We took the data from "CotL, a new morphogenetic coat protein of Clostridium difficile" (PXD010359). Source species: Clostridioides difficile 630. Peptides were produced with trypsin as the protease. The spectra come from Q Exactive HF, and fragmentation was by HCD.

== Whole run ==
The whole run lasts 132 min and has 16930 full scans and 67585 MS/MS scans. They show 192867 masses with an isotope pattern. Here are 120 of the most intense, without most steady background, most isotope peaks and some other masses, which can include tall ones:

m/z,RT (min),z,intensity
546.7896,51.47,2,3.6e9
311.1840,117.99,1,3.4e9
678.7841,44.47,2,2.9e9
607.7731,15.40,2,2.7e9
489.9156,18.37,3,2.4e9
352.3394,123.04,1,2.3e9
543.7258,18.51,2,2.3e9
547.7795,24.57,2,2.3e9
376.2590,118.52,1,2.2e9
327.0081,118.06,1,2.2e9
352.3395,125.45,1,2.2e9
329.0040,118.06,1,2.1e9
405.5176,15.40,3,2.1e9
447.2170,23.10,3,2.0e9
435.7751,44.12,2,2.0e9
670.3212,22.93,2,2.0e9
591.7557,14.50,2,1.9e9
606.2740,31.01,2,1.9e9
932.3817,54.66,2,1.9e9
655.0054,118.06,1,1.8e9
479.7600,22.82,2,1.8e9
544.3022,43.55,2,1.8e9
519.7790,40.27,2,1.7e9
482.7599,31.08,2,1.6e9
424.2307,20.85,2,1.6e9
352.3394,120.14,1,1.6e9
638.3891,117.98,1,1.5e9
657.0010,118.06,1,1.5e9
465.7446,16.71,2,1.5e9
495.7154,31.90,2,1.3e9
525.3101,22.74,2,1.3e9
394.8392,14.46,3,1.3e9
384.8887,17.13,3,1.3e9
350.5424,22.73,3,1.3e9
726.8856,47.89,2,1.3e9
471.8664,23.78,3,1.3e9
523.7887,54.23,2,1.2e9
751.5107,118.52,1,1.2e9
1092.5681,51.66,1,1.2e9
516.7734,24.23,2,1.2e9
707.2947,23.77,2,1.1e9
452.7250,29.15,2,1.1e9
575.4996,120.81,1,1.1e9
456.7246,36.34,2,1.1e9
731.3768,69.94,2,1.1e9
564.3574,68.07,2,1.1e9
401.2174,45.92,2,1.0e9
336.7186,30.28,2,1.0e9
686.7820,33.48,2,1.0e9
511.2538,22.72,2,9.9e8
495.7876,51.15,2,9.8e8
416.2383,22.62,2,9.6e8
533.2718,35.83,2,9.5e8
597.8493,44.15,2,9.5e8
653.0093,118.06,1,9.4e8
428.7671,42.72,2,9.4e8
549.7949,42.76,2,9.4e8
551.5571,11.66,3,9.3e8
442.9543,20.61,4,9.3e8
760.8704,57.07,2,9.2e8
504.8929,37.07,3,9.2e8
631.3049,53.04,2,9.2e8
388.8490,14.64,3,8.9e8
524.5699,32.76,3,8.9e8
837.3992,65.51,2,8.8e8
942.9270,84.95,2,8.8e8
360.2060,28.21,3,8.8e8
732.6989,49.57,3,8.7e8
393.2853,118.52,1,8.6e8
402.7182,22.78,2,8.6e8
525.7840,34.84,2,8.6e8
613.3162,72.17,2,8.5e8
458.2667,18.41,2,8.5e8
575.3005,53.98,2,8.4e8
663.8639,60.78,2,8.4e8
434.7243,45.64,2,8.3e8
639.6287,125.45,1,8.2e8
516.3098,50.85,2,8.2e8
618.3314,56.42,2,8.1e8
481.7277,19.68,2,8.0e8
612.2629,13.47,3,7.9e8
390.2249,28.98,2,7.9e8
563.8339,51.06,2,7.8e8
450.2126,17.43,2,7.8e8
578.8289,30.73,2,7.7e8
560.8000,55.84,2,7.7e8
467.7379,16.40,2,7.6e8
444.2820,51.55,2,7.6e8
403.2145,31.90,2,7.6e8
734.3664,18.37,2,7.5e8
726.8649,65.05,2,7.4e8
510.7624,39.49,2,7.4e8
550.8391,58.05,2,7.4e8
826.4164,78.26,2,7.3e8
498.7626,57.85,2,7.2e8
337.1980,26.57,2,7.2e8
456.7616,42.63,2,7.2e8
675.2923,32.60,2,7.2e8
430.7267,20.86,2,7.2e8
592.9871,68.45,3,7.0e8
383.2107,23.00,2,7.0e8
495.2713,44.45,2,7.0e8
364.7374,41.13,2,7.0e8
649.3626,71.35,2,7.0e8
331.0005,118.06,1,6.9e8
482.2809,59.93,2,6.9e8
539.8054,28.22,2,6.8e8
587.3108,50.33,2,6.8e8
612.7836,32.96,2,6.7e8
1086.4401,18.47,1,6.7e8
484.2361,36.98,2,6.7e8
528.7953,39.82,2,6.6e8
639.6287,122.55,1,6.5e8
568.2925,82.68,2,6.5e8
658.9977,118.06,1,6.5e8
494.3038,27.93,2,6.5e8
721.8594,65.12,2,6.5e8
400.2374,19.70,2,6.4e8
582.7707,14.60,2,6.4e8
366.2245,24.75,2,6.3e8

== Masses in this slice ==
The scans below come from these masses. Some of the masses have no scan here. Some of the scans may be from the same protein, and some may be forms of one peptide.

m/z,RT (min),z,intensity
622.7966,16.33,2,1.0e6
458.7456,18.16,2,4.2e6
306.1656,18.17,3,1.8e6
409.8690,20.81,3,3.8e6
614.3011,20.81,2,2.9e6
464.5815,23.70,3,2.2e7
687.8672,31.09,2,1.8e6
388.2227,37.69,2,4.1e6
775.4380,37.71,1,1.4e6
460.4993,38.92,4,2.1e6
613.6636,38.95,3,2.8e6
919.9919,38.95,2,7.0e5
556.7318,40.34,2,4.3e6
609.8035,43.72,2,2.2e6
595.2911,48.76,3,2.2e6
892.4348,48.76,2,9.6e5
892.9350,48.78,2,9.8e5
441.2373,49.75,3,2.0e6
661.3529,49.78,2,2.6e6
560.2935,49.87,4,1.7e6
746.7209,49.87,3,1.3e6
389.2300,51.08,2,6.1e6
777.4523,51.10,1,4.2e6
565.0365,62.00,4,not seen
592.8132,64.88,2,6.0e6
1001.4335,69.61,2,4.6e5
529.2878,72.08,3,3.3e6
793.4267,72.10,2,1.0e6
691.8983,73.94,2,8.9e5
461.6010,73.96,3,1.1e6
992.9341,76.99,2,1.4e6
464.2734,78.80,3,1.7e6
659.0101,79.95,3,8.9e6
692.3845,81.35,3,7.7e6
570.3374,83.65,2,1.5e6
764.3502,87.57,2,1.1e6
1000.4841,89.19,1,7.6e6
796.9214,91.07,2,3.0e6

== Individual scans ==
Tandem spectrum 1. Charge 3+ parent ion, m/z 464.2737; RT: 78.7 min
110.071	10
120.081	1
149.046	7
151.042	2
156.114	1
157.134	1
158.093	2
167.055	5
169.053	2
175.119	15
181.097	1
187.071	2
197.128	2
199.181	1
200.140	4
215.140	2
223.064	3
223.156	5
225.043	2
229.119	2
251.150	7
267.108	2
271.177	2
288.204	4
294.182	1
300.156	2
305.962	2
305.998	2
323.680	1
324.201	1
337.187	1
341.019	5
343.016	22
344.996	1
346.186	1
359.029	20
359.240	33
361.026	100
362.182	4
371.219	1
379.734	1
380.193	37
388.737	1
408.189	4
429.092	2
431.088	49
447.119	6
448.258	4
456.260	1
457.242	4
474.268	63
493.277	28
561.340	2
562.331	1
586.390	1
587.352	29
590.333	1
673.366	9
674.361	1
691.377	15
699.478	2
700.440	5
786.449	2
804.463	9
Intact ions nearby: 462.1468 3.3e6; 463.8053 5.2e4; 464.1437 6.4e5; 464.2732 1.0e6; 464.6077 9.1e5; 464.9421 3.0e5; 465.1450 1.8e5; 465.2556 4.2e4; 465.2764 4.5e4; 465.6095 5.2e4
Matched peaks: [(175.119, "y1"), (288.204, "y2"), (359.240, "y3"), (474.268, "y4"), (587.352, "y5"), (294.182, "y5++"), (700.440, "y6"), (380.193, "b3"), (493.277, "b4"), (590.333, "b5"), (691.377, "b6"), (804.463, "b7"), (158.093, "y1-NH3"), (271.177, "y2-NH3"), (456.260, "y4-H2O"), (457.242, "y4-NH3"), (362.182, "b3-H2O"), (673.366, "b6-H2O"), (337.187, "b6-H2O++"), (786.449, "b7-H2O"), (215.140, "a2"), (187.071, "DA internal"), (223.156, "HI-CO internal"), (229.119, "ID internal"), (251.150, "HI internal"), (267.108, "EH internal"), (300.156, "IDA internal"), (110.071, "imm(H)")]
Ranked matches:
#1 LEHIPTLIDALR [99%]

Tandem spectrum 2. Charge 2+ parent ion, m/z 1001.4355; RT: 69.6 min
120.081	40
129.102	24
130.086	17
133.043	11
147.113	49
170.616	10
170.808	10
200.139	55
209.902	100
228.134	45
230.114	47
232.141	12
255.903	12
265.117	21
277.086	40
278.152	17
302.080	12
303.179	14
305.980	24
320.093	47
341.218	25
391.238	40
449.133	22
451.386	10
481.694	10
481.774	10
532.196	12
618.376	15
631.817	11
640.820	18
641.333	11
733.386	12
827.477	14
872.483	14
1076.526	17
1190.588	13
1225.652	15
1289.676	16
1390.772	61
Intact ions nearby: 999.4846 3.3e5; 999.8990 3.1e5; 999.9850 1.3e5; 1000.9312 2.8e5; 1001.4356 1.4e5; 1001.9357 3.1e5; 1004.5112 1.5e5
Matched peaks: [(147.113, "y1"), (278.152, "y2"), (391.238, "y3"), (618.376, "y5"), (733.386, "y6"), (1076.526, "y9"), (1190.588, "y10"), (320.093, "b3"), (449.133, "b4"), (129.102, "y1-H2O"), (130.086, "y1-NH3"), (302.080, "b3-H2O"), (341.218, "QVL internal"), (120.081, "imm(F)")]
Ranked matches:
#1 GDM[+15.9949]EFNTNDLDDQVLMK picked at isotope +1 [98%]

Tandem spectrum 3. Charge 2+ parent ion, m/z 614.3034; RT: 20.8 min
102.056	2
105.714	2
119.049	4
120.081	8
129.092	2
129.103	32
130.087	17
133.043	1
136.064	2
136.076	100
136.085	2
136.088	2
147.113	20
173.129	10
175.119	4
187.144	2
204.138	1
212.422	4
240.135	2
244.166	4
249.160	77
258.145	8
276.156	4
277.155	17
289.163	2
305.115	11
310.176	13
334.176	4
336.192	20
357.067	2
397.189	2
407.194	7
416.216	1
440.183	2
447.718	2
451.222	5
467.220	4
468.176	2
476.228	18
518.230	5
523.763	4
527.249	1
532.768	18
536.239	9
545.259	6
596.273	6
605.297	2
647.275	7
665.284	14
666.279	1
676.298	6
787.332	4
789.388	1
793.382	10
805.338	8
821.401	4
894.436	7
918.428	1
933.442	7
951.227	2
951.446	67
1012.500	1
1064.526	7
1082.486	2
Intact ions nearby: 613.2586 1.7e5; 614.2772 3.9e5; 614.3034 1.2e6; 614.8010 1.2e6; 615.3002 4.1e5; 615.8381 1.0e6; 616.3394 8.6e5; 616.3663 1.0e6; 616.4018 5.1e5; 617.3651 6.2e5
Matched peaks: [(147.113, "y1"), (276.156, "y2"), (407.194, "y3"), (536.239, "y4"), (665.284, "y5"), (793.382, "y6"), (397.189, "y6++"), (894.436, "y7"), (447.718, "y7++"), (951.446, "y8"), (476.228, "y8++"), (1064.526, "y9"), (532.768, "y9++"), (277.155, "b2"), (334.176, "b3"), (821.401, "b7"), (129.103, "y1-H2O"), (130.087, "y1-NH3"), (258.145, "y2-H2O"), (518.230, "y4-H2O"), (647.275, "y5-H2O"), (933.442, "y8-H2O"), (467.220, "y8-H2O++"), (523.763, "y9-H2O++"), (249.160, "a2"), (605.297, "p-H2O++"), (416.216, "GTKE internal"), (102.056, "imm(E)"), (136.076, "imm(Y)")]
Ranked matches:
#1 YLGTKEEMEK [90%]

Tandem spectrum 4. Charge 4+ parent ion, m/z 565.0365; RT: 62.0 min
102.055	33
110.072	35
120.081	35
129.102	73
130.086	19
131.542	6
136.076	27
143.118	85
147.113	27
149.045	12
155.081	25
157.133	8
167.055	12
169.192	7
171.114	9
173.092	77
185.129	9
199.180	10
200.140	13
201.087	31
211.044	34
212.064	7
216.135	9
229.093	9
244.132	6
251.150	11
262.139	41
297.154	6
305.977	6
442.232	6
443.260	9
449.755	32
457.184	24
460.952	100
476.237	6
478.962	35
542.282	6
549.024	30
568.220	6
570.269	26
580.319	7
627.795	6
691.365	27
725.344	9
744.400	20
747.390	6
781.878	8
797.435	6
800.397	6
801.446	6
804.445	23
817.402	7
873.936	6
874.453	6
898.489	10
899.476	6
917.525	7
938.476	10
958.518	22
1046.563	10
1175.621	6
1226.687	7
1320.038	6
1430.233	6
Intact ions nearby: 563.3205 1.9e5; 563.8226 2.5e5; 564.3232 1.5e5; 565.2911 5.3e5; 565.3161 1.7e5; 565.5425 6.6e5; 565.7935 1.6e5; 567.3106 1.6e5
Matched peaks: none
Ranked matches: unassigned

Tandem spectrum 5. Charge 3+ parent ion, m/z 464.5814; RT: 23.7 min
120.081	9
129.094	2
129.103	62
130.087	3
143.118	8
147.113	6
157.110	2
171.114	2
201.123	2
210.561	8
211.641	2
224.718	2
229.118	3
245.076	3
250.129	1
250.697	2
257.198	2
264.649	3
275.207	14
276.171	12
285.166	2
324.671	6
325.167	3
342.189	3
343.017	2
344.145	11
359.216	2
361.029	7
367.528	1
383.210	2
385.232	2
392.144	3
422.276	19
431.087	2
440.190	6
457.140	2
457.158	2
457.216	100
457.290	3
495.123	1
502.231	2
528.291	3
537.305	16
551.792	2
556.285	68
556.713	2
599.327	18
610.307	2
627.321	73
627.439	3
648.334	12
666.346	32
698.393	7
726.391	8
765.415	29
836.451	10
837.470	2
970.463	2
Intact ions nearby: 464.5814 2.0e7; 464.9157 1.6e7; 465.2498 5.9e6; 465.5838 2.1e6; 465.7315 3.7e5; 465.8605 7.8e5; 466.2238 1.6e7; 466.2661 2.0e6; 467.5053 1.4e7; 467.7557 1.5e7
Matched peaks: [(147.113, "y1"), (275.207, "y2"), (422.276, "y3"), (211.641, "y3++"), (537.305, "y4"), (666.346, "y5"), (765.415, "y6"), (383.210, "y6++"), (836.451, "y7"), (285.166, "b2"), (342.189, "b3"), (457.216, "b4"), (556.285, "b5"), (627.321, "b6"), (726.391, "b7"), (970.463, "b9"), (129.103, "y1-H2O"), (130.087, "y1-NH3"), (257.198, "y2-H2O"), (648.334, "y5-H2O"), (324.671, "y5-H2O++"), (325.167, "b3-NH3"), (440.190, "b4-NH3"), (528.291, "a5"), (599.327, "a6"), (698.393, "a7"), (143.118, "VA-CO internal"), (171.114, "VA internal"), (201.123, "VE-CO internal"), (229.118, "VE internal"), (245.076, "ED internal"), (276.171, "FK internal"), (344.145, "VED internal"), (392.144, "EDF internal"), (120.081, "imm(F)")]
Ranked matches:
#1 RQGDVAVEDFKK [99%]

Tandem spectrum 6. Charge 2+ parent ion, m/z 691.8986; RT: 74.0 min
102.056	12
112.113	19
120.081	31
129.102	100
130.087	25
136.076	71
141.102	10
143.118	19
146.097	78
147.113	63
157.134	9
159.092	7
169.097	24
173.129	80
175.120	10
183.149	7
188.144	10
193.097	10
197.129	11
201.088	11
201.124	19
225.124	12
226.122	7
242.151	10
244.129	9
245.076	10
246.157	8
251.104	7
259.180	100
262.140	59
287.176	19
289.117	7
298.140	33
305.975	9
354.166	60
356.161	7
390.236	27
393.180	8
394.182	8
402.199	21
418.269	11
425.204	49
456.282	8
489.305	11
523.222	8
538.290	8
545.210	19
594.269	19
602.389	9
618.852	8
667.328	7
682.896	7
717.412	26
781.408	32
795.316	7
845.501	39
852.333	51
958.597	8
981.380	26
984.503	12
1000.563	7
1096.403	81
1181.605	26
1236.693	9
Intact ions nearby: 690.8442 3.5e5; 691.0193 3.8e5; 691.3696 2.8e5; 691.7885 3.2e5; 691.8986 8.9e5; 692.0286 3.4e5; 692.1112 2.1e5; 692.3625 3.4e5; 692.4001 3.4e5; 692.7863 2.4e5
Matched peaks: [(147.113, "y1"), (262.140, "y2"), (390.236, "y3"), (489.305, "y4"), (602.389, "y5"), (717.412, "y6"), (845.501, "y7"), (958.597, "y8"), (225.124, "b2"), (354.166, "b3"), (425.204, "b4"), (538.290, "b5"), (781.408, "b7"), (1236.693, "b11"), (618.852, "b11++"), (129.102, "y1-H2O"), (130.087, "y1-NH3"), (244.129, "y2-H2O"), (197.129, "a2"), (682.896, "p-H2O++"), (456.282, "KDIV internal"), (102.056, "imm(E)")]
Ranked matches:
#1 [-17.0265]-QLEALKDIVKDK [99%]

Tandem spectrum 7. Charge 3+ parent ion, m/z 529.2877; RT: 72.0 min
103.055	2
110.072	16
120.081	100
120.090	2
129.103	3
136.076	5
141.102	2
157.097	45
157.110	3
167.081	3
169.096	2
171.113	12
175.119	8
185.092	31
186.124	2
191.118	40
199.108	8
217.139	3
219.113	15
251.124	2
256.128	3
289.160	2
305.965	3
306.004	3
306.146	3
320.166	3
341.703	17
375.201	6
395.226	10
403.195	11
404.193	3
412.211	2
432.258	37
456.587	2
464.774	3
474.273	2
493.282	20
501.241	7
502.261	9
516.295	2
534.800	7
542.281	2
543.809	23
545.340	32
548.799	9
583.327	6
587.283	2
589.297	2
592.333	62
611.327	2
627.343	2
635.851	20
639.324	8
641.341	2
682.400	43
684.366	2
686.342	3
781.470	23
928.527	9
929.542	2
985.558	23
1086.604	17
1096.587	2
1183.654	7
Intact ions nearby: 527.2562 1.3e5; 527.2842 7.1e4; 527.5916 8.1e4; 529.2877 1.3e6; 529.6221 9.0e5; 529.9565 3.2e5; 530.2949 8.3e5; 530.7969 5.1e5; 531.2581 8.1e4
Matched peaks: [(175.119, "y1"), (432.258, "y4"), (545.340, "y5"), (682.400, "y6"), (341.703, "y6++"), (781.470, "y7"), (928.527, "y8"), (464.774, "y8++"), (985.558, "y9"), (493.282, "y9++"), (1086.604, "y10"), (543.809, "y10++"), (1183.654, "y11"), (592.333, "y11++"), (635.851, "y12++"), (684.366, "y13++"), (456.587, "y13+++"), (219.113, "b2"), (403.195, "b4"), (534.800, "y10-H2O++"), (583.327, "y11-H2O++"), (627.343, "y12-NH3++"), (191.118, "a2"), (375.201, "a4"), (141.102, "AP-CO internal"), (157.097, "PS-CO internal"), (167.081, "PS-H2O internal"), (169.096, "AP internal"), (171.113, "IG internal"), (185.092, "PS internal"), (199.108, "PT internal"), (256.128, "APS internal"), (306.146, "TGF internal"), (587.283, "PSPTGF internal"), (639.324, "PTGFVH internal"), (110.072, "imm(H)"), (120.081, "imm(F)")]
Ranked matches:
#1 FAPSPTGFVHIGSLR [99%]

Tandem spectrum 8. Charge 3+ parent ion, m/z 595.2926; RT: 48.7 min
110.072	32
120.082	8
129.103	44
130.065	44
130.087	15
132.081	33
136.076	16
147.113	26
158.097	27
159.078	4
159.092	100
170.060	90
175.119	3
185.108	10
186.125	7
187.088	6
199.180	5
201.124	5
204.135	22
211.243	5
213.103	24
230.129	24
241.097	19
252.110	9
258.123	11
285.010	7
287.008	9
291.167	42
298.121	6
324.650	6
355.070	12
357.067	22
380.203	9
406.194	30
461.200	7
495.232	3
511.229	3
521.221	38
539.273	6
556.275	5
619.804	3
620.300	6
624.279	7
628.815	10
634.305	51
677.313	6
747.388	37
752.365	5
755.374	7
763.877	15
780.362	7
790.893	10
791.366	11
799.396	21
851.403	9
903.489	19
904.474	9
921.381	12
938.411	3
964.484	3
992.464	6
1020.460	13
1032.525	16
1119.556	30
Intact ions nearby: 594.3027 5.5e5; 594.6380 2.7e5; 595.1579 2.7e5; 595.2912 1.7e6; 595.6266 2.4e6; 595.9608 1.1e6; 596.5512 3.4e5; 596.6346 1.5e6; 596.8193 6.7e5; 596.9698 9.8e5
Matched peaks: [(147.113, "y1"), (204.135, "y2"), (291.167, "y3"), (406.194, "y4"), (521.221, "y5"), (634.305, "y6"), (747.388, "y7"), (1032.525, "y10"), (1119.556, "y11"), (628.815, "y12++"), (763.877, "y15++"), (799.396, "y16++"), (258.123, "b2"), (938.411, "b9"), (129.103, "y1-H2O"), (130.087, "y1-NH3"), (186.125, "y2-H2O"), (252.110, "y5-H2O++"), (619.804, "y12-H2O++"), (620.300, "y12-NH3++"), (677.313, "y13-NH3++"), (511.229, "b5-NH3"), (324.650, "b6-NH3++"), (921.381, "b9-NH3"), (461.200, "b9-NH3++"), (1020.460, "b10-NH3"), (230.129, "a2"), (110.072, "imm(H)"), (159.092, "imm(W)")]
Ranked matches:
#1 WAGVNHSEGVILDDSGK [99%]

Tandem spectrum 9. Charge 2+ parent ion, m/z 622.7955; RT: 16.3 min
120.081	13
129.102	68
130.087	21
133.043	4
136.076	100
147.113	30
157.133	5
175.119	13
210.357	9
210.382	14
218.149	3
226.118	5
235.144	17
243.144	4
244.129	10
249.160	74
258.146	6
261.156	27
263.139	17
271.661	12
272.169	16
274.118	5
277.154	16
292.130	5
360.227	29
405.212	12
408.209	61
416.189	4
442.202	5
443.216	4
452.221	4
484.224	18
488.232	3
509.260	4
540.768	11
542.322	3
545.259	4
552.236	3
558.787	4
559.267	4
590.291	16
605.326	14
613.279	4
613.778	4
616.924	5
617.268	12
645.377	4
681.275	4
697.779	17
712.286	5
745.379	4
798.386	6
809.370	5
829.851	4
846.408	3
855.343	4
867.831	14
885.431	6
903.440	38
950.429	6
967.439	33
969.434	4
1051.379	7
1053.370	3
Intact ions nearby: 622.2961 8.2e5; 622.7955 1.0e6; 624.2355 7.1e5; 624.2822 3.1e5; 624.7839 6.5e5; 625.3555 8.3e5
Matched peaks: [(147.113, "y1"), (552.236, "y4"), (681.275, "y5"), (809.370, "y6"), (967.439, "y8"), (484.224, "y8++"), (540.768, "y9++"), (277.154, "b2"), (129.102, "y1-H2O"), (130.087, "y1-NH3"), (258.146, "y2-H2O"), (488.232, "y4-CH4SO"), (903.440, "y8-CH4SO"), (452.221, "y8-CH4SO++"), (950.429, "b8-H2O"), (249.160, "a2"), (613.778, "p-NH3++"), (136.076, "imm(Y)")]
Ranked matches:
#1 YLGTKEEM[+15.9949]EK picked at isotope +1 [99%]

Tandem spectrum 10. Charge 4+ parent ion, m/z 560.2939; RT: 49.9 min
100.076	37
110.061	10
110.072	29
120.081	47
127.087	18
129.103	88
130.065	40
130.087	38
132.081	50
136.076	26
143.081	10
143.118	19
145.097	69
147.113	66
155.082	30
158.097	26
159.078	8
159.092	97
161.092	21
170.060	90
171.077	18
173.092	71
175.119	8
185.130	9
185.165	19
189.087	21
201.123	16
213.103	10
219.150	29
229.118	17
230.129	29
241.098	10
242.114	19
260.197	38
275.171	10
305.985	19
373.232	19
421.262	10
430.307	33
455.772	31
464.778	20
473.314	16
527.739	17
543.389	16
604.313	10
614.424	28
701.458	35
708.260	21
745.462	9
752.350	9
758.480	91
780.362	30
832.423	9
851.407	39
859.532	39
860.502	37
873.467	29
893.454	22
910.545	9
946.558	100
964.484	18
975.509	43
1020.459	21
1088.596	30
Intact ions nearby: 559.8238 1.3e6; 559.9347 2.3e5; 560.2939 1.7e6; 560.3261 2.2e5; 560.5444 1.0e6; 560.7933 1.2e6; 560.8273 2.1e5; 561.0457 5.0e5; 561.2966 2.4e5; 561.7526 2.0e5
Compared with scan 8, this peptide measures about 454.29 Da heavier. The peaks in common include scan 8's y1. Moved by the same mass: scan 8's y3 to 745.462 (y7 here), y5 to 975.509 (y9 here), y6 to 1088.596 (y10 here).
Matched peaks: [(147.113, "y1"), (275.171, "y2"), (473.314, "y4"), (745.462, "y7"), (373.232, "y7++"), (975.509, "y9"), (1088.596, "y10"), (752.350, "b7"), (129.103, "y1-H2O"), (130.087, "y1-NH3"), (1020.459, "b10-NH3"), (230.129, "a2"), (110.072, "imm(H)"), (159.092, "imm(W)")]
Ranked matches:
#1 WAGVNHSEGVILDDSGKVVQK [90%]
Probably co-isolated: ATSTGSAIGILK, 2+, precursor 559.82. Ions: b2 173.092, y2 260.197, y5 543.389, y6 614.424, y7 701.458, y8 758.480, y10 946.558

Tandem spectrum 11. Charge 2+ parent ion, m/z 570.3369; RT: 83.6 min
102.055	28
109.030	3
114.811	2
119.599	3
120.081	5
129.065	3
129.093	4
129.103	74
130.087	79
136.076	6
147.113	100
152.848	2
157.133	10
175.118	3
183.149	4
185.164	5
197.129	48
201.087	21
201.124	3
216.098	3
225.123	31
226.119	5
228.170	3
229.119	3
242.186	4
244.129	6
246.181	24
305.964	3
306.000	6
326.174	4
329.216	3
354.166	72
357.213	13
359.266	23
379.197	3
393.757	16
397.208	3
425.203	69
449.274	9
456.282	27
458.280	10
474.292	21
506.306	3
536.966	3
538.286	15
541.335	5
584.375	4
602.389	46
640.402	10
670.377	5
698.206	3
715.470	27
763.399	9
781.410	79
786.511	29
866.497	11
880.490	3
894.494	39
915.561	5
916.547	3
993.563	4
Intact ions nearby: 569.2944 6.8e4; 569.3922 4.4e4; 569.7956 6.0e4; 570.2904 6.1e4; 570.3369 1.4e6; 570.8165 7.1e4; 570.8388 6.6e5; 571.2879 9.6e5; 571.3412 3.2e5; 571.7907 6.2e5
Relative to scan 6, this peptide measures about 243.12 Da lighter. Shared peaks include that scan's b2, b3, b4, b5, b7 and y1. Shifted by that mass: that scan's b11 to 993.563 (b9 here), y4 to 246.181 (y2 here), y5 to 359.266 (y3 here), y6 to 474.292 (y4 here), y7 to 602.389 (y5 here).
Matched peaks: [(147.113, "y1"), (246.181, "y2"), (359.266, "y3"), (474.292, "y4"), (602.389, "y5"), (715.470, "y6"), (786.511, "y7"), (393.757, "y7++"), (458.280, "y8++"), (225.123, "b2"), (354.166, "b3"), (425.203, "b4"), (538.286, "b5"), (781.410, "b7"), (894.494, "b8"), (993.563, "b9"), (129.103, "y1-H2O"), (130.087, "y1-NH3"), (228.170, "y2-H2O"), (456.282, "y4-H2O"), (584.375, "y5-H2O"), (449.274, "y8-H2O++"), (506.306, "y9-NH3++"), (763.399, "b7-H2O"), (197.129, "a2"), (326.174, "a3"), (397.208, "a4"), (866.497, "a8"), (201.087, "EA internal"), (201.124, "DI-CO internal"), (229.119, "DI internal"), (242.186, "LK internal"), (244.129, "KD internal"), (357.213, "LKD internal"), (102.055, "imm(E)")]
Ranked matches:
#1 [-17.0265]-QLEALKDIVK [99%]

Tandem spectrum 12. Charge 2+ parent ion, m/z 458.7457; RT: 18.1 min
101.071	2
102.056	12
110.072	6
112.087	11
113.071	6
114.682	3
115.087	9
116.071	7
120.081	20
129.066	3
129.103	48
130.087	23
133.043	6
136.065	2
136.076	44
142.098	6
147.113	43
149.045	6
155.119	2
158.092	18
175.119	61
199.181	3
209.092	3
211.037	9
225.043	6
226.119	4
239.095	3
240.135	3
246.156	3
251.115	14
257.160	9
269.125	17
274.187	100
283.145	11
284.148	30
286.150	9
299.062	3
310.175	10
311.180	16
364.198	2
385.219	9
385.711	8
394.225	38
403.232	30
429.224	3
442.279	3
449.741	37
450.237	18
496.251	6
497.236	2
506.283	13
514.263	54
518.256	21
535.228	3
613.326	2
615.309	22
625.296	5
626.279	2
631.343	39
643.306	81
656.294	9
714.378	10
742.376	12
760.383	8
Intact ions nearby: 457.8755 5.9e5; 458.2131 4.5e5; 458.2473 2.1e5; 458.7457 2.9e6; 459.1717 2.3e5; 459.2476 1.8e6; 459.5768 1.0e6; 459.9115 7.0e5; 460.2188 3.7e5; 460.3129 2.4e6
Matched peaks: [(175.119, "y1"), (274.187, "y2"), (403.232, "y3"), (518.256, "y4"), (631.343, "y5"), (394.225, "y6++"), (286.150, "b2"), (514.263, "b4"), (643.306, "b5"), (742.376, "b6"), (158.092, "y1-NH3"), (257.160, "y2-NH3"), (385.219, "y3-H2O"), (613.326, "y5-H2O"), (385.711, "y6-NH3++"), (269.125, "b2-NH3"), (496.251, "b4-H2O"), (497.236, "b4-NH3"), (625.296, "b5-H2O"), (626.279, "b5-NH3"), (102.056, "a1"), (615.309, "a5"), (714.378, "a6"), (449.741, "p-H2O++"), (450.237, "p-NH3++"), (112.087, "imm(R-NH3)")]
Ranked matches:
#1 ERLDEVR [99%]

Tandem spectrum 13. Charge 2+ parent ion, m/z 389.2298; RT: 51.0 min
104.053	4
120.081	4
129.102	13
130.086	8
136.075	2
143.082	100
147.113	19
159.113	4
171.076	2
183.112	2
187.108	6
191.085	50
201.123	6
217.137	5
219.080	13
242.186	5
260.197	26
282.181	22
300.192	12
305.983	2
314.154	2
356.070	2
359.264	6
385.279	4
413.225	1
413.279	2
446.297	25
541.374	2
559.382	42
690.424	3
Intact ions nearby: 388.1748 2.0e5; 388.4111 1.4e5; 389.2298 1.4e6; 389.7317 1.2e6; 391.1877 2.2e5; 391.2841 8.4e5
Matched peaks: [(147.113, "y1"), (260.197, "y2"), (359.264, "y3"), (446.297, "y4"), (559.382, "y5"), (690.424, "y6"), (219.080, "b2"), (129.102, "y1-H2O"), (130.086, "y1-NH3"), (242.186, "y2-H2O"), (541.374, "y5-H2O"), (314.154, "b3-H2O"), (191.085, "a2"), (159.113, "SV-CO internal"), (183.112, "IS-H2O internal"), (187.108, "SV internal"), (201.123, "IS internal"), (282.181, "ISV-H2O internal"), (300.192, "ISV internal"), (413.279, "ISVL internal"), (104.053, "imm(M)")]
Ranked matches:
#1 SMISVLK [99%]

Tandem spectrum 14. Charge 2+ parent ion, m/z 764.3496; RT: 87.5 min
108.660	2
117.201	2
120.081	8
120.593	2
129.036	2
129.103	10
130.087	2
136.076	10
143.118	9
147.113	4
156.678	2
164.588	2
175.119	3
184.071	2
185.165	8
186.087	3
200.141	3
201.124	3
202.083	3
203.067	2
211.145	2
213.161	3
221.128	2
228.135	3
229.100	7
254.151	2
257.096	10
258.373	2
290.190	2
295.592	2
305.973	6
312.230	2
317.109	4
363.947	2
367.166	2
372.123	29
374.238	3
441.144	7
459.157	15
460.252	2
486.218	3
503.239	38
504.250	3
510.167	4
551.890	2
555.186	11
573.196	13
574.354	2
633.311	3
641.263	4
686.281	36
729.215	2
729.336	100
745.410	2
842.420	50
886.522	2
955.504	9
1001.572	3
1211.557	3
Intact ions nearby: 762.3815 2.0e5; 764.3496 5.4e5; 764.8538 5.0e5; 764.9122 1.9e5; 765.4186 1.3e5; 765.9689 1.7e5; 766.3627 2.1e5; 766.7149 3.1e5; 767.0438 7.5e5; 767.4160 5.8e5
Matched peaks: [(175.119, "y1"), (503.239, "y4"), (729.336, "y6"), (842.420, "y7"), (955.504, "y8"), (257.096, "b2"), (372.123, "b3"), (459.157, "b4"), (573.196, "b5"), (686.281, "b6"), (486.218, "y4-NH3"), (441.144, "b4-H2O"), (555.186, "b5-H2O"), (229.100, "a2"), (184.071, "SN-H2O internal"), (200.141, "NI-CO internal"), (202.083, "SN internal"), (203.067, "DS internal"), (211.145, "LP internal"), (228.135, "NI internal"), (317.109, "DSN internal")]
Ranked matches:
#1 C[+39.9949]LDSNILPEPC[+57.0215]AR [75%]
#2 another sequence or form [25%]

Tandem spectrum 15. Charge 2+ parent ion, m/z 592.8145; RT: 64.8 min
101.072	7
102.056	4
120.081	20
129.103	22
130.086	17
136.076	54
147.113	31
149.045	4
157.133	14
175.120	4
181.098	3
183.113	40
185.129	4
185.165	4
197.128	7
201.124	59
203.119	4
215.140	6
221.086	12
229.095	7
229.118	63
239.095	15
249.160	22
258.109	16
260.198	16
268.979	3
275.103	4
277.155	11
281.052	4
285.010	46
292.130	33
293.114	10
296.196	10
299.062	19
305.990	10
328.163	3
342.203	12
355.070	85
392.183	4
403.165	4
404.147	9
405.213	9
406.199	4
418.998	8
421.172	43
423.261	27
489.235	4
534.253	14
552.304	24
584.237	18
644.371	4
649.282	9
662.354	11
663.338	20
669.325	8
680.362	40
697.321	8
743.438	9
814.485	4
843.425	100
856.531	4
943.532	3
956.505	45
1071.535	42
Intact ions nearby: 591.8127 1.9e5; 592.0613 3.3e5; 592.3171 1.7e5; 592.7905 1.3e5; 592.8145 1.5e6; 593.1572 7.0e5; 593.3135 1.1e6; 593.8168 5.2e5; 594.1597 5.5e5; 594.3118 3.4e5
Matched peaks: [(147.113, "y1"), (260.198, "y2"), (423.261, "y3"), (552.304, "y4"), (680.362, "y5"), (843.425, "y6"), (956.505, "y7"), (1071.535, "y8"), (229.118, "b2"), (342.203, "b3"), (129.103, "y1-H2O"), (130.086, "y1-NH3"), (662.354, "y5-H2O"), (663.338, "y5-NH3"), (201.124, "a2"), (249.160, "IY-CO internal"), (258.109, "QE internal"), (275.103, "EY-H2O internal"), (277.155, "IY internal"), (292.130, "YQ internal"), (293.114, "EY internal"), (392.183, "DIY internal"), (405.213, "IYQ internal"), (406.199, "EYI internal"), (421.172, "YQE internal"), (534.253, "IYQE internal"), (584.237, "YQEY internal"), (101.072, "imm(Q)"), (102.056, "imm(E)"), (136.076, "imm(Y)")]
Ranked matches:
#1 LDIYQEYIK [99%]

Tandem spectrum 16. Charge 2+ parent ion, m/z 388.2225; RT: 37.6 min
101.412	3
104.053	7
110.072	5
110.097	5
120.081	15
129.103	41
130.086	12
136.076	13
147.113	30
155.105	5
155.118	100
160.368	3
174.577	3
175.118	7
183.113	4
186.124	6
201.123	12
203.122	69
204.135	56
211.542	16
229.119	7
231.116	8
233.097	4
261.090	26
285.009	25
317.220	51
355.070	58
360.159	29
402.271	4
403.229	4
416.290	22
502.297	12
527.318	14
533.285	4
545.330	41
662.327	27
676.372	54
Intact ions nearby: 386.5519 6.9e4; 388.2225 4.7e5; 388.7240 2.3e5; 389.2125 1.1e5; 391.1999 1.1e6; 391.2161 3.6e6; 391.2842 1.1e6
Matched peaks: [(147.113, "y1"), (204.135, "y2"), (317.220, "y3"), (416.290, "y4"), (545.330, "y5"), (676.372, "y6"), (231.116, "b2"), (360.159, "b3"), (129.103, "y1-H2O"), (130.086, "y1-NH3"), (186.124, "y2-H2O"), (527.318, "y5-H2O"), (203.122, "a2"), (201.123, "EV-CO internal"), (229.119, "EV internal"), (233.097, "ME-CO internal"), (261.090, "ME internal"), (104.053, "imm(M)")]
Ranked matches:
#1 VMEVLGK [99%]

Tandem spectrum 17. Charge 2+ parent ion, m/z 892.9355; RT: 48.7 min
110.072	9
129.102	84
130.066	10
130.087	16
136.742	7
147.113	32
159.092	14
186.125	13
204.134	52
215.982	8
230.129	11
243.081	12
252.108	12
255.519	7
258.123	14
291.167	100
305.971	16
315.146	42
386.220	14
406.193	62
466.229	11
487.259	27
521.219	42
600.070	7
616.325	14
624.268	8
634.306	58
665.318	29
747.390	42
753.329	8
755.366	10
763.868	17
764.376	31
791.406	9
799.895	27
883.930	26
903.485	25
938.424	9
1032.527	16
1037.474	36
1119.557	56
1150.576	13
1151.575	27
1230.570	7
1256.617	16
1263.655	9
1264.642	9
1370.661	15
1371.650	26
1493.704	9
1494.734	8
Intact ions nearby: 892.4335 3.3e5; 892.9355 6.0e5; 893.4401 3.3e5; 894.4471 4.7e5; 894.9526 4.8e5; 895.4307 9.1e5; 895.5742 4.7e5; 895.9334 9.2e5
Matched peaks: [(147.113, "y1"), (204.134, "y2"), (291.167, "y3"), (406.193, "y4"), (521.219, "y5"), (634.306, "y6"), (747.390, "y7"), (903.485, "y9"), (1032.527, "y10"), (1119.557, "y11"), (1256.617, "y12"), (1370.661, "y13"), (763.868, "y15++"), (258.123, "b2"), (315.146, "b3"), (665.318, "b6"), (938.424, "b9"), (1037.474, "b10"), (1150.576, "b11"), (1263.655, "b12"), (1493.704, "b14"), (129.102, "y1-H2O"), (130.087, "y1-NH3"), (186.125, "y2-H2O"), (755.366, "y15-NH3++"), (230.129, "a2"), (883.930, "p-NH3++"), (252.108, "NH internal"), (110.072, "imm(H)"), (159.092, "imm(W)"), (764.376, "y15++ 13C"), (1151.575, "b11 13C")]
Ranked matches:
#1 WAGVNHSEGVILDDSGK picked at isotope +1 [99%]

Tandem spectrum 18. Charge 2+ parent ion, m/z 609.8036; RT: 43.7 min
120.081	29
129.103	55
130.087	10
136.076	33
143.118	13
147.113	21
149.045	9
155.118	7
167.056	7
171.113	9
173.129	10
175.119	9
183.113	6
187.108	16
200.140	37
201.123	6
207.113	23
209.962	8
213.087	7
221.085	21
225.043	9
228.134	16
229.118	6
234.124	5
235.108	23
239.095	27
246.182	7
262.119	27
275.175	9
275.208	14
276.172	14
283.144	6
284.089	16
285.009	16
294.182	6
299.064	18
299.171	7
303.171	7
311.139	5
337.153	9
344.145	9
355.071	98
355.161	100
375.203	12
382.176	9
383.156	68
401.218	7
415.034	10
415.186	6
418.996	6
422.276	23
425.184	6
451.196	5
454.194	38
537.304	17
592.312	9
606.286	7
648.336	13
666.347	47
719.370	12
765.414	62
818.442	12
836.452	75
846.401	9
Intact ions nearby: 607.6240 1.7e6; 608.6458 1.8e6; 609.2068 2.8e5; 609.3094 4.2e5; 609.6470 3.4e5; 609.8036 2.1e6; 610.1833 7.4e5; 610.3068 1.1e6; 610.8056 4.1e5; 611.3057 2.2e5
Against scan 5, this peptide measures about 173.13 Da lighter. Shared peaks include that scan's y1, y2, y3, y4, y5, y6 and y7. Moved by the same mass: scan 5's b4 to 284.089 (b3 here), b5 to 383.156 (b4 here), b6 to 454.194 (b5 here).
Matched peaks: [(147.113, "y1"), (275.208, "y2"), (422.276, "y3"), (537.304, "y4"), (666.347, "y5"), (765.414, "y6"), (836.452, "y7"), (284.089, "b3"), (383.156, "b4"), (454.194, "b5"), (129.103, "y1-H2O"), (130.087, "y1-NH3"), (648.336, "y5-H2O"), (818.442, "y7-H2O"), (355.161, "a4"), (344.145, "VED internal"), (415.186, "AVED internal"), (120.081, "imm(F)")]
Ranked matches:
#1 [-17.0265]-QGDVAVEDFKK [99%]

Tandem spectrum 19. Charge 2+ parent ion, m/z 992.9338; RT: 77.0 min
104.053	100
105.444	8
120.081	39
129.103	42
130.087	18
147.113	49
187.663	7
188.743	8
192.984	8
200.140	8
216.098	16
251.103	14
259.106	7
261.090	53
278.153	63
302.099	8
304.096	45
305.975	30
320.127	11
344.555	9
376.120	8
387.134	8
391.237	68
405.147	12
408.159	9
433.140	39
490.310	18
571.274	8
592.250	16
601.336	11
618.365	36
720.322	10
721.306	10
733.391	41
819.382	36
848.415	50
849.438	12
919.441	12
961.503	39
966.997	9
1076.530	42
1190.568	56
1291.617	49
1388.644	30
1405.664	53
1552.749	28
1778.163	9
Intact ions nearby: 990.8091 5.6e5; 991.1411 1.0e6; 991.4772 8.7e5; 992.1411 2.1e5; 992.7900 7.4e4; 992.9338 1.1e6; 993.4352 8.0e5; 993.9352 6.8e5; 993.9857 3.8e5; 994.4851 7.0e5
Matched peaks: [(147.113, "y1"), (278.153, "y2"), (391.237, "y3"), (490.310, "y4"), (618.365, "y5"), (733.391, "y6"), (848.415, "y7"), (961.503, "y8"), (1076.530, "y9"), (1190.568, "y10"), (1291.617, "y11"), (1405.664, "y12"), (1552.749, "y13"), (304.096, "b3"), (433.140, "b4"), (129.103, "y1-H2O"), (130.087, "y1-NH3"), (601.336, "y5-NH3"), (1388.644, "y12-NH3"), (405.147, "a4"), (216.098, "NT internal"), (261.090, "ME internal"), (376.120, "DME internal"), (408.159, "MEF internal"), (104.053, "imm(M)"), (120.081, "imm(F)")]
Ranked matches:
#1 GDMEFNTNDLDDQVLMK [99%]

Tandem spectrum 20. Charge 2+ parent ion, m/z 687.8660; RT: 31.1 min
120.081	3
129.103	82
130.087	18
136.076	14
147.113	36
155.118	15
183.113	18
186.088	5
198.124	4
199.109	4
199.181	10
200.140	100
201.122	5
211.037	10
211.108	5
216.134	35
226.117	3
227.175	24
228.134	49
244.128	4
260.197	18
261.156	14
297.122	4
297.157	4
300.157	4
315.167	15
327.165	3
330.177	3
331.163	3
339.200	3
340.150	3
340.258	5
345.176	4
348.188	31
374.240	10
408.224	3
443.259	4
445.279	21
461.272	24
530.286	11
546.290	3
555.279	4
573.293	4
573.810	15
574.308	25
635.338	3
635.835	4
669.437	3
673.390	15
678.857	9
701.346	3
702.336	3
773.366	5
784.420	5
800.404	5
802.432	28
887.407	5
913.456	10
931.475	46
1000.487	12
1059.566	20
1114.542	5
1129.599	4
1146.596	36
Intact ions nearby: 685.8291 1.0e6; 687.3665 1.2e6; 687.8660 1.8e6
Matched peaks: [(147.113, "y1"), (260.197, "y2"), (374.240, "y3"), (445.279, "y4"), (574.308, "y5"), (673.390, "y6"), (802.432, "y7"), (931.475, "y8"), (1059.566, "y9"), (530.286, "y9++"), (1146.596, "y10"), (573.810, "y10++"), (228.134, "b2"), (315.167, "b3"), (443.259, "b4"), (701.346, "b6"), (800.404, "b7"), (1000.487, "b9"), (1114.542, "b10"), (129.103, "y1-H2O"), (130.087, "y1-NH3"), (784.420, "y7-H2O"), (913.456, "y8-H2O"), (211.108, "b2-NH3"), (297.157, "b3-H2O"), (555.279, "b5-NH3"), (200.140, "a2"), (678.857, "p-NH3++"), (183.113, "LS-H2O internal"), (186.088, "AN internal"), (198.124, "SK-H2O internal"), (201.122, "LS internal"), (216.134, "SK internal"), (300.157, "VEA internal"), (327.165, "SKE-H2O internal"), (345.176, "SKE internal")]
Ranked matches:
#1 NLSKEEVEANIK picked at isotope +1 [99%]

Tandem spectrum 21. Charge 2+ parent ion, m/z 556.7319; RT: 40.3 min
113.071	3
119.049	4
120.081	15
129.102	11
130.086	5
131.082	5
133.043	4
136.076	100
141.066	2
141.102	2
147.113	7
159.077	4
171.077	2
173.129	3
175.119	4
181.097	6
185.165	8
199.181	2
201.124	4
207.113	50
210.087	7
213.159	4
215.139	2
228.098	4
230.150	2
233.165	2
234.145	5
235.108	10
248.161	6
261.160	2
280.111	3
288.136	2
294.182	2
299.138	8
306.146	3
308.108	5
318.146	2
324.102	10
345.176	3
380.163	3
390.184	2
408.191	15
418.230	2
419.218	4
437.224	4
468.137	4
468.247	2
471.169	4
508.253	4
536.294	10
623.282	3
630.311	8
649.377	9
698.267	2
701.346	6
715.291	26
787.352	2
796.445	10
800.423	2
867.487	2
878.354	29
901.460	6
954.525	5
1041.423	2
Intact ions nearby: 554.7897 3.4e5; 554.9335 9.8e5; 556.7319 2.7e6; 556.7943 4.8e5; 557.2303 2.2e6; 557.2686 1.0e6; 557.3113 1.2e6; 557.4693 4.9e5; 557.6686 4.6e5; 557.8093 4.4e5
Matched peaks: [(147.113, "y1"), (248.161, "y2"), (408.191, "y3"), (715.291, "y5"), (878.354, "y6"), (1041.423, "y7"), (235.108, "b2"), (129.102, "y1-H2O"), (130.086, "y1-NH3"), (230.150, "y2-H2O"), (390.184, "y3-H2O"), (698.267, "y5-NH3"), (380.163, "b3-H2O"), (207.113, "a2"), (280.111, "C[+57.0215]F-CO internal"), (308.108, "C[+57.0215]F internal"), (324.102, "YC[+57.0215] internal"), (468.137, "C[+57.0215]FC[+57.0215] internal"), (471.169, "YC[+57.0215]F internal"), (120.081, "imm(F)"), (133.043, "imm(C(cam))"), (136.076, "imm(Y)")]
Ranked matches:
#1 AYYC[+57.0215]FC[+57.0215]TK [99%]

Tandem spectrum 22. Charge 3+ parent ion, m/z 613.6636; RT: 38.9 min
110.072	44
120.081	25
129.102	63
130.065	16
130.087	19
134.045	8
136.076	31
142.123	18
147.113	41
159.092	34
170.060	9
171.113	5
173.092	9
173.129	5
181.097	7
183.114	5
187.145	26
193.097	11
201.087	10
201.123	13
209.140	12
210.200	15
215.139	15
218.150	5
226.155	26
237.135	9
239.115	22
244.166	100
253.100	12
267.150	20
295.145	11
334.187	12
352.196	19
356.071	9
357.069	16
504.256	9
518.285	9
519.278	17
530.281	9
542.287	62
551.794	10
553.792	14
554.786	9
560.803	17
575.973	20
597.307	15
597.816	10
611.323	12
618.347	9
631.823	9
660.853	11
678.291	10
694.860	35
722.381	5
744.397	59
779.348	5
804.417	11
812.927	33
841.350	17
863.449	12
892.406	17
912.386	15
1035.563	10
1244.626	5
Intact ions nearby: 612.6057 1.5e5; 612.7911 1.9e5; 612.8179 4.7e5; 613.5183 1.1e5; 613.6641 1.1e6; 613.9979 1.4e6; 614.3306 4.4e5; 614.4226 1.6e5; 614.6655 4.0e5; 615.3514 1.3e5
Matched peaks: [(147.113, "y1"), (244.166, "y2"), (519.278, "y5"), (618.347, "y6"), (694.860, "y12++"), (744.397, "y13++"), (812.927, "y14++"), (542.287, "y14+++"), (863.449, "y15++"), (575.973, "y15+++"), (215.139, "b2"), (352.196, "b3"), (1035.563, "b9"), (518.285, "b9++"), (611.323, "b10++"), (660.853, "b11++"), (129.102, "y1-H2O"), (130.087, "y1-NH3"), (226.155, "y2-H2O"), (334.187, "b3-H2O"), (187.145, "a2"), (209.140, "HV-CO internal"), (237.135, "HV internal"), (239.115, "TH internal"), (110.072, "imm(H)"), (159.092, "imm(W)")]
Ranked matches:
#1 ITHVIRGEEWVSSTPK [99%]

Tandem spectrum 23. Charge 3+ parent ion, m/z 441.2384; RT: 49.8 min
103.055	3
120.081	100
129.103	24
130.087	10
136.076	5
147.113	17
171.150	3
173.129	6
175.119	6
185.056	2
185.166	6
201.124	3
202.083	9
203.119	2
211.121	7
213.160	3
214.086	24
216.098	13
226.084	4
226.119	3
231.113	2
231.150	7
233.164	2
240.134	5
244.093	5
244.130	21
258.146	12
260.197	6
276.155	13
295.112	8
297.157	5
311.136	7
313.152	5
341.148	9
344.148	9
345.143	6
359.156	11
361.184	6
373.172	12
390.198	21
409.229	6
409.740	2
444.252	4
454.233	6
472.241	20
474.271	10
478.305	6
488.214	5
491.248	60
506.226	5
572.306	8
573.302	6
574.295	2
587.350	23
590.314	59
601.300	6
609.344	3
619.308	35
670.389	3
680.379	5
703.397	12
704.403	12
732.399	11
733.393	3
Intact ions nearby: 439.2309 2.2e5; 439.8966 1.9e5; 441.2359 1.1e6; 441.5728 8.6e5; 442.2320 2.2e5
Matched peaks: [(147.113, "y1"), (276.155, "y2"), (390.198, "y3"), (491.248, "y4"), (590.314, "y5"), (703.397, "y6"), (244.130, "b2"), (359.156, "b3"), (472.241, "b4"), (619.308, "b5"), (732.399, "b6"), (129.103, "y1-H2O"), (130.087, "y1-NH3"), (258.146, "y2-H2O"), (373.172, "y3-NH3"), (572.306, "y5-H2O"), (226.119, "b2-H2O"), (341.148, "b3-H2O"), (454.233, "b4-H2O"), (601.300, "b5-H2O"), (704.403, "a6"), (173.129, "VT-CO internal"), (185.166, "IV-CO internal"), (201.124, "VT internal"), (213.160, "IV internal"), (216.098, "TN internal"), (226.084, "NE-H2O internal"), (244.093, "NE internal"), (344.148, "DDL internal"), (345.143, "TNE internal"), (120.081, "imm(F)")]
Ranked matches:
#1 KDDLFIVTNEK [99%]

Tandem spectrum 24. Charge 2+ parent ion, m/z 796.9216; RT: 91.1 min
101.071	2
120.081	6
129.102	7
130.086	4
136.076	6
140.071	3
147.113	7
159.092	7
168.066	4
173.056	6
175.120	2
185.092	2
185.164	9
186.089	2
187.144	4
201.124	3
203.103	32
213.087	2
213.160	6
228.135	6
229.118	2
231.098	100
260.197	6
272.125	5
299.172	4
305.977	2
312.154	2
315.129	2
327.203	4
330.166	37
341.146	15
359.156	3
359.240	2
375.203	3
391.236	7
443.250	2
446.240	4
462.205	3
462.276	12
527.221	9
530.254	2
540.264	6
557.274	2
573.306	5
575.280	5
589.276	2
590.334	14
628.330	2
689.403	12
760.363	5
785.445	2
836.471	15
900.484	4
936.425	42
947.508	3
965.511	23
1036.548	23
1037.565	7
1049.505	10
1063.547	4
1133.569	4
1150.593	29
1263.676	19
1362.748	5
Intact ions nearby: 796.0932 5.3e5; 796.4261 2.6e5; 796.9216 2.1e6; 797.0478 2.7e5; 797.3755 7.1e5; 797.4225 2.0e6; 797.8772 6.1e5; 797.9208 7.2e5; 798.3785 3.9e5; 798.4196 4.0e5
Matched peaks: [(147.113, "y1"), (260.197, "y2"), (391.236, "y3"), (462.276, "y4"), (590.334, "y5"), (689.403, "y6"), (836.471, "y7"), (965.511, "y8"), (1036.548, "y9"), (1150.593, "y10"), (1263.676, "y11"), (1362.748, "y12"), (231.098, "b2"), (330.166, "b3"), (443.250, "b4"), (628.330, "b6"), (129.102, "y1-H2O"), (130.086, "y1-NH3"), (573.306, "y5-NH3"), (947.508, "y8-H2O"), (1133.569, "y10-NH3"), (213.087, "b2-H2O"), (312.154, "b3-H2O"), (540.264, "b5-NH3"), (203.103, "a2"), (185.164, "VL-CO internal"), (186.089, "NA internal"), (201.124, "EV-CO internal"), (213.160, "VL internal"), (228.135, "LN internal"), (229.118, "EV internal"), (299.172, "LNA internal"), (315.129, "NAE internal"), (327.203, "VLN internal"), (375.203, "FVQ internal"), (446.240, "FVQA internal"), (101.071, "imm(Q)"), (120.081, "imm(F)")]
Ranked matches:
#1 TEVLNAEFVQAMLK [99%]

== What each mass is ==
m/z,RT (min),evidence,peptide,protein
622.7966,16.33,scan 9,YLGTKEEM[+15.9949]EK picked at isotope +1,manC
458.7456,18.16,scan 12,ERLDEVR,gltX
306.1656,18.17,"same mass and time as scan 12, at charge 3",ERLDEVR,gltX
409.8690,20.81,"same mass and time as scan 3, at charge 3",YLGTKEEMEK,manC
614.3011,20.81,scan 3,YLGTKEEMEK,manC
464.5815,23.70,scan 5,RQGDVAVEDFKK,gltX
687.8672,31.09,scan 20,NLSKEEVEANIK picked at isotope +1,gltX
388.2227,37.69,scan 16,VMEVLGK,gltX
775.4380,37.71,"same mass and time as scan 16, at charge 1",VMEVLGK,gltX
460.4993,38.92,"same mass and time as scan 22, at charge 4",ITHVIRGEEWVSSTPK,gltX
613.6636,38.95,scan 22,ITHVIRGEEWVSSTPK,gltX
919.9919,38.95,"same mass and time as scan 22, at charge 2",ITHVIRGEEWVSSTPK,gltX
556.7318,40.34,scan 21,AYYC[+57.0215]FC[+57.0215]TK,gltX
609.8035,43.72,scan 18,[-17.0265]-QGDVAVEDFKK,gltX
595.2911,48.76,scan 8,WAGVNHSEGVILDDSGK,gltX
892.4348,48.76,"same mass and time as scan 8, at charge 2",WAGVNHSEGVILDDSGK,gltX
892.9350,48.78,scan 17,WAGVNHSEGVILDDSGK picked at isotope +1,gltX
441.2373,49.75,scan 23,KDDLFIVTNEK,manC
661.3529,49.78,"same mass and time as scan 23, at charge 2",KDDLFIVTNEK,manC
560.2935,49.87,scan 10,WAGVNHSEGVILDDSGKVVQK,gltX
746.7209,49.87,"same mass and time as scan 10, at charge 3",WAGVNHSEGVILDDSGKVVQK,gltX
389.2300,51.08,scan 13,SMISVLK,gltX
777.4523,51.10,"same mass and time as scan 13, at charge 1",SMISVLK,gltX
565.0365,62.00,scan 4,unknown,-
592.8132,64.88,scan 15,LDIYQEYIK,gltX
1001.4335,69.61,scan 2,GDM[+15.9949]EFNTNDLDDQVLMK picked at isotope +1,gltX
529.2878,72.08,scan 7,FAPSPTGFVHIGSLR,gltX
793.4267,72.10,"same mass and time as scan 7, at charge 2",FAPSPTGFVHIGSLR,gltX
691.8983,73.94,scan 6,[-17.0265]-QLEALKDIVKDK,manC
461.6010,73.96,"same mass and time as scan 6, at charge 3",[-17.0265]-QLEALKDIVKDK,manC
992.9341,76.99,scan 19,GDMEFNTNDLDDQVLMK,gltX
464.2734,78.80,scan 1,LEHIPTLIDALR,gltX
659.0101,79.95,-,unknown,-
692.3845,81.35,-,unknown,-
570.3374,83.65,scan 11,[-17.0265]-QLEALKDIVK,manC
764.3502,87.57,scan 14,C[+39.9949]LDSNILPEPC[+57.0215]AR (uncertain),"manC, if the peptide is right"
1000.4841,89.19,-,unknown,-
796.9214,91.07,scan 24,TEVLNAEFVQAMLK,gltX

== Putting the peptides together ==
- Scans 1, 2, 5, 7, 8, 10, 12, 13, 15, 16, 17, 18, 19, 20, 21, 22 and 24: 15 peptides of Glutamate--tRNA ligase (gltX, Q18CD6). These scans cover residues 7-21, 63-83, 95-103, 111-125, 143-154, 179-195, 215-230, 262-273, 369-375, 409-420, 426-439 and 472-478 of its 493 residues.
- Scans 3, 6, 9, 11 and 23: 4 peptides of mannose-1-phosphate guanylyltransferase (manC, Q183L6). These scans cover residues 51-73 and 228-237 of its 357 residues. Scan 14 may belong here too.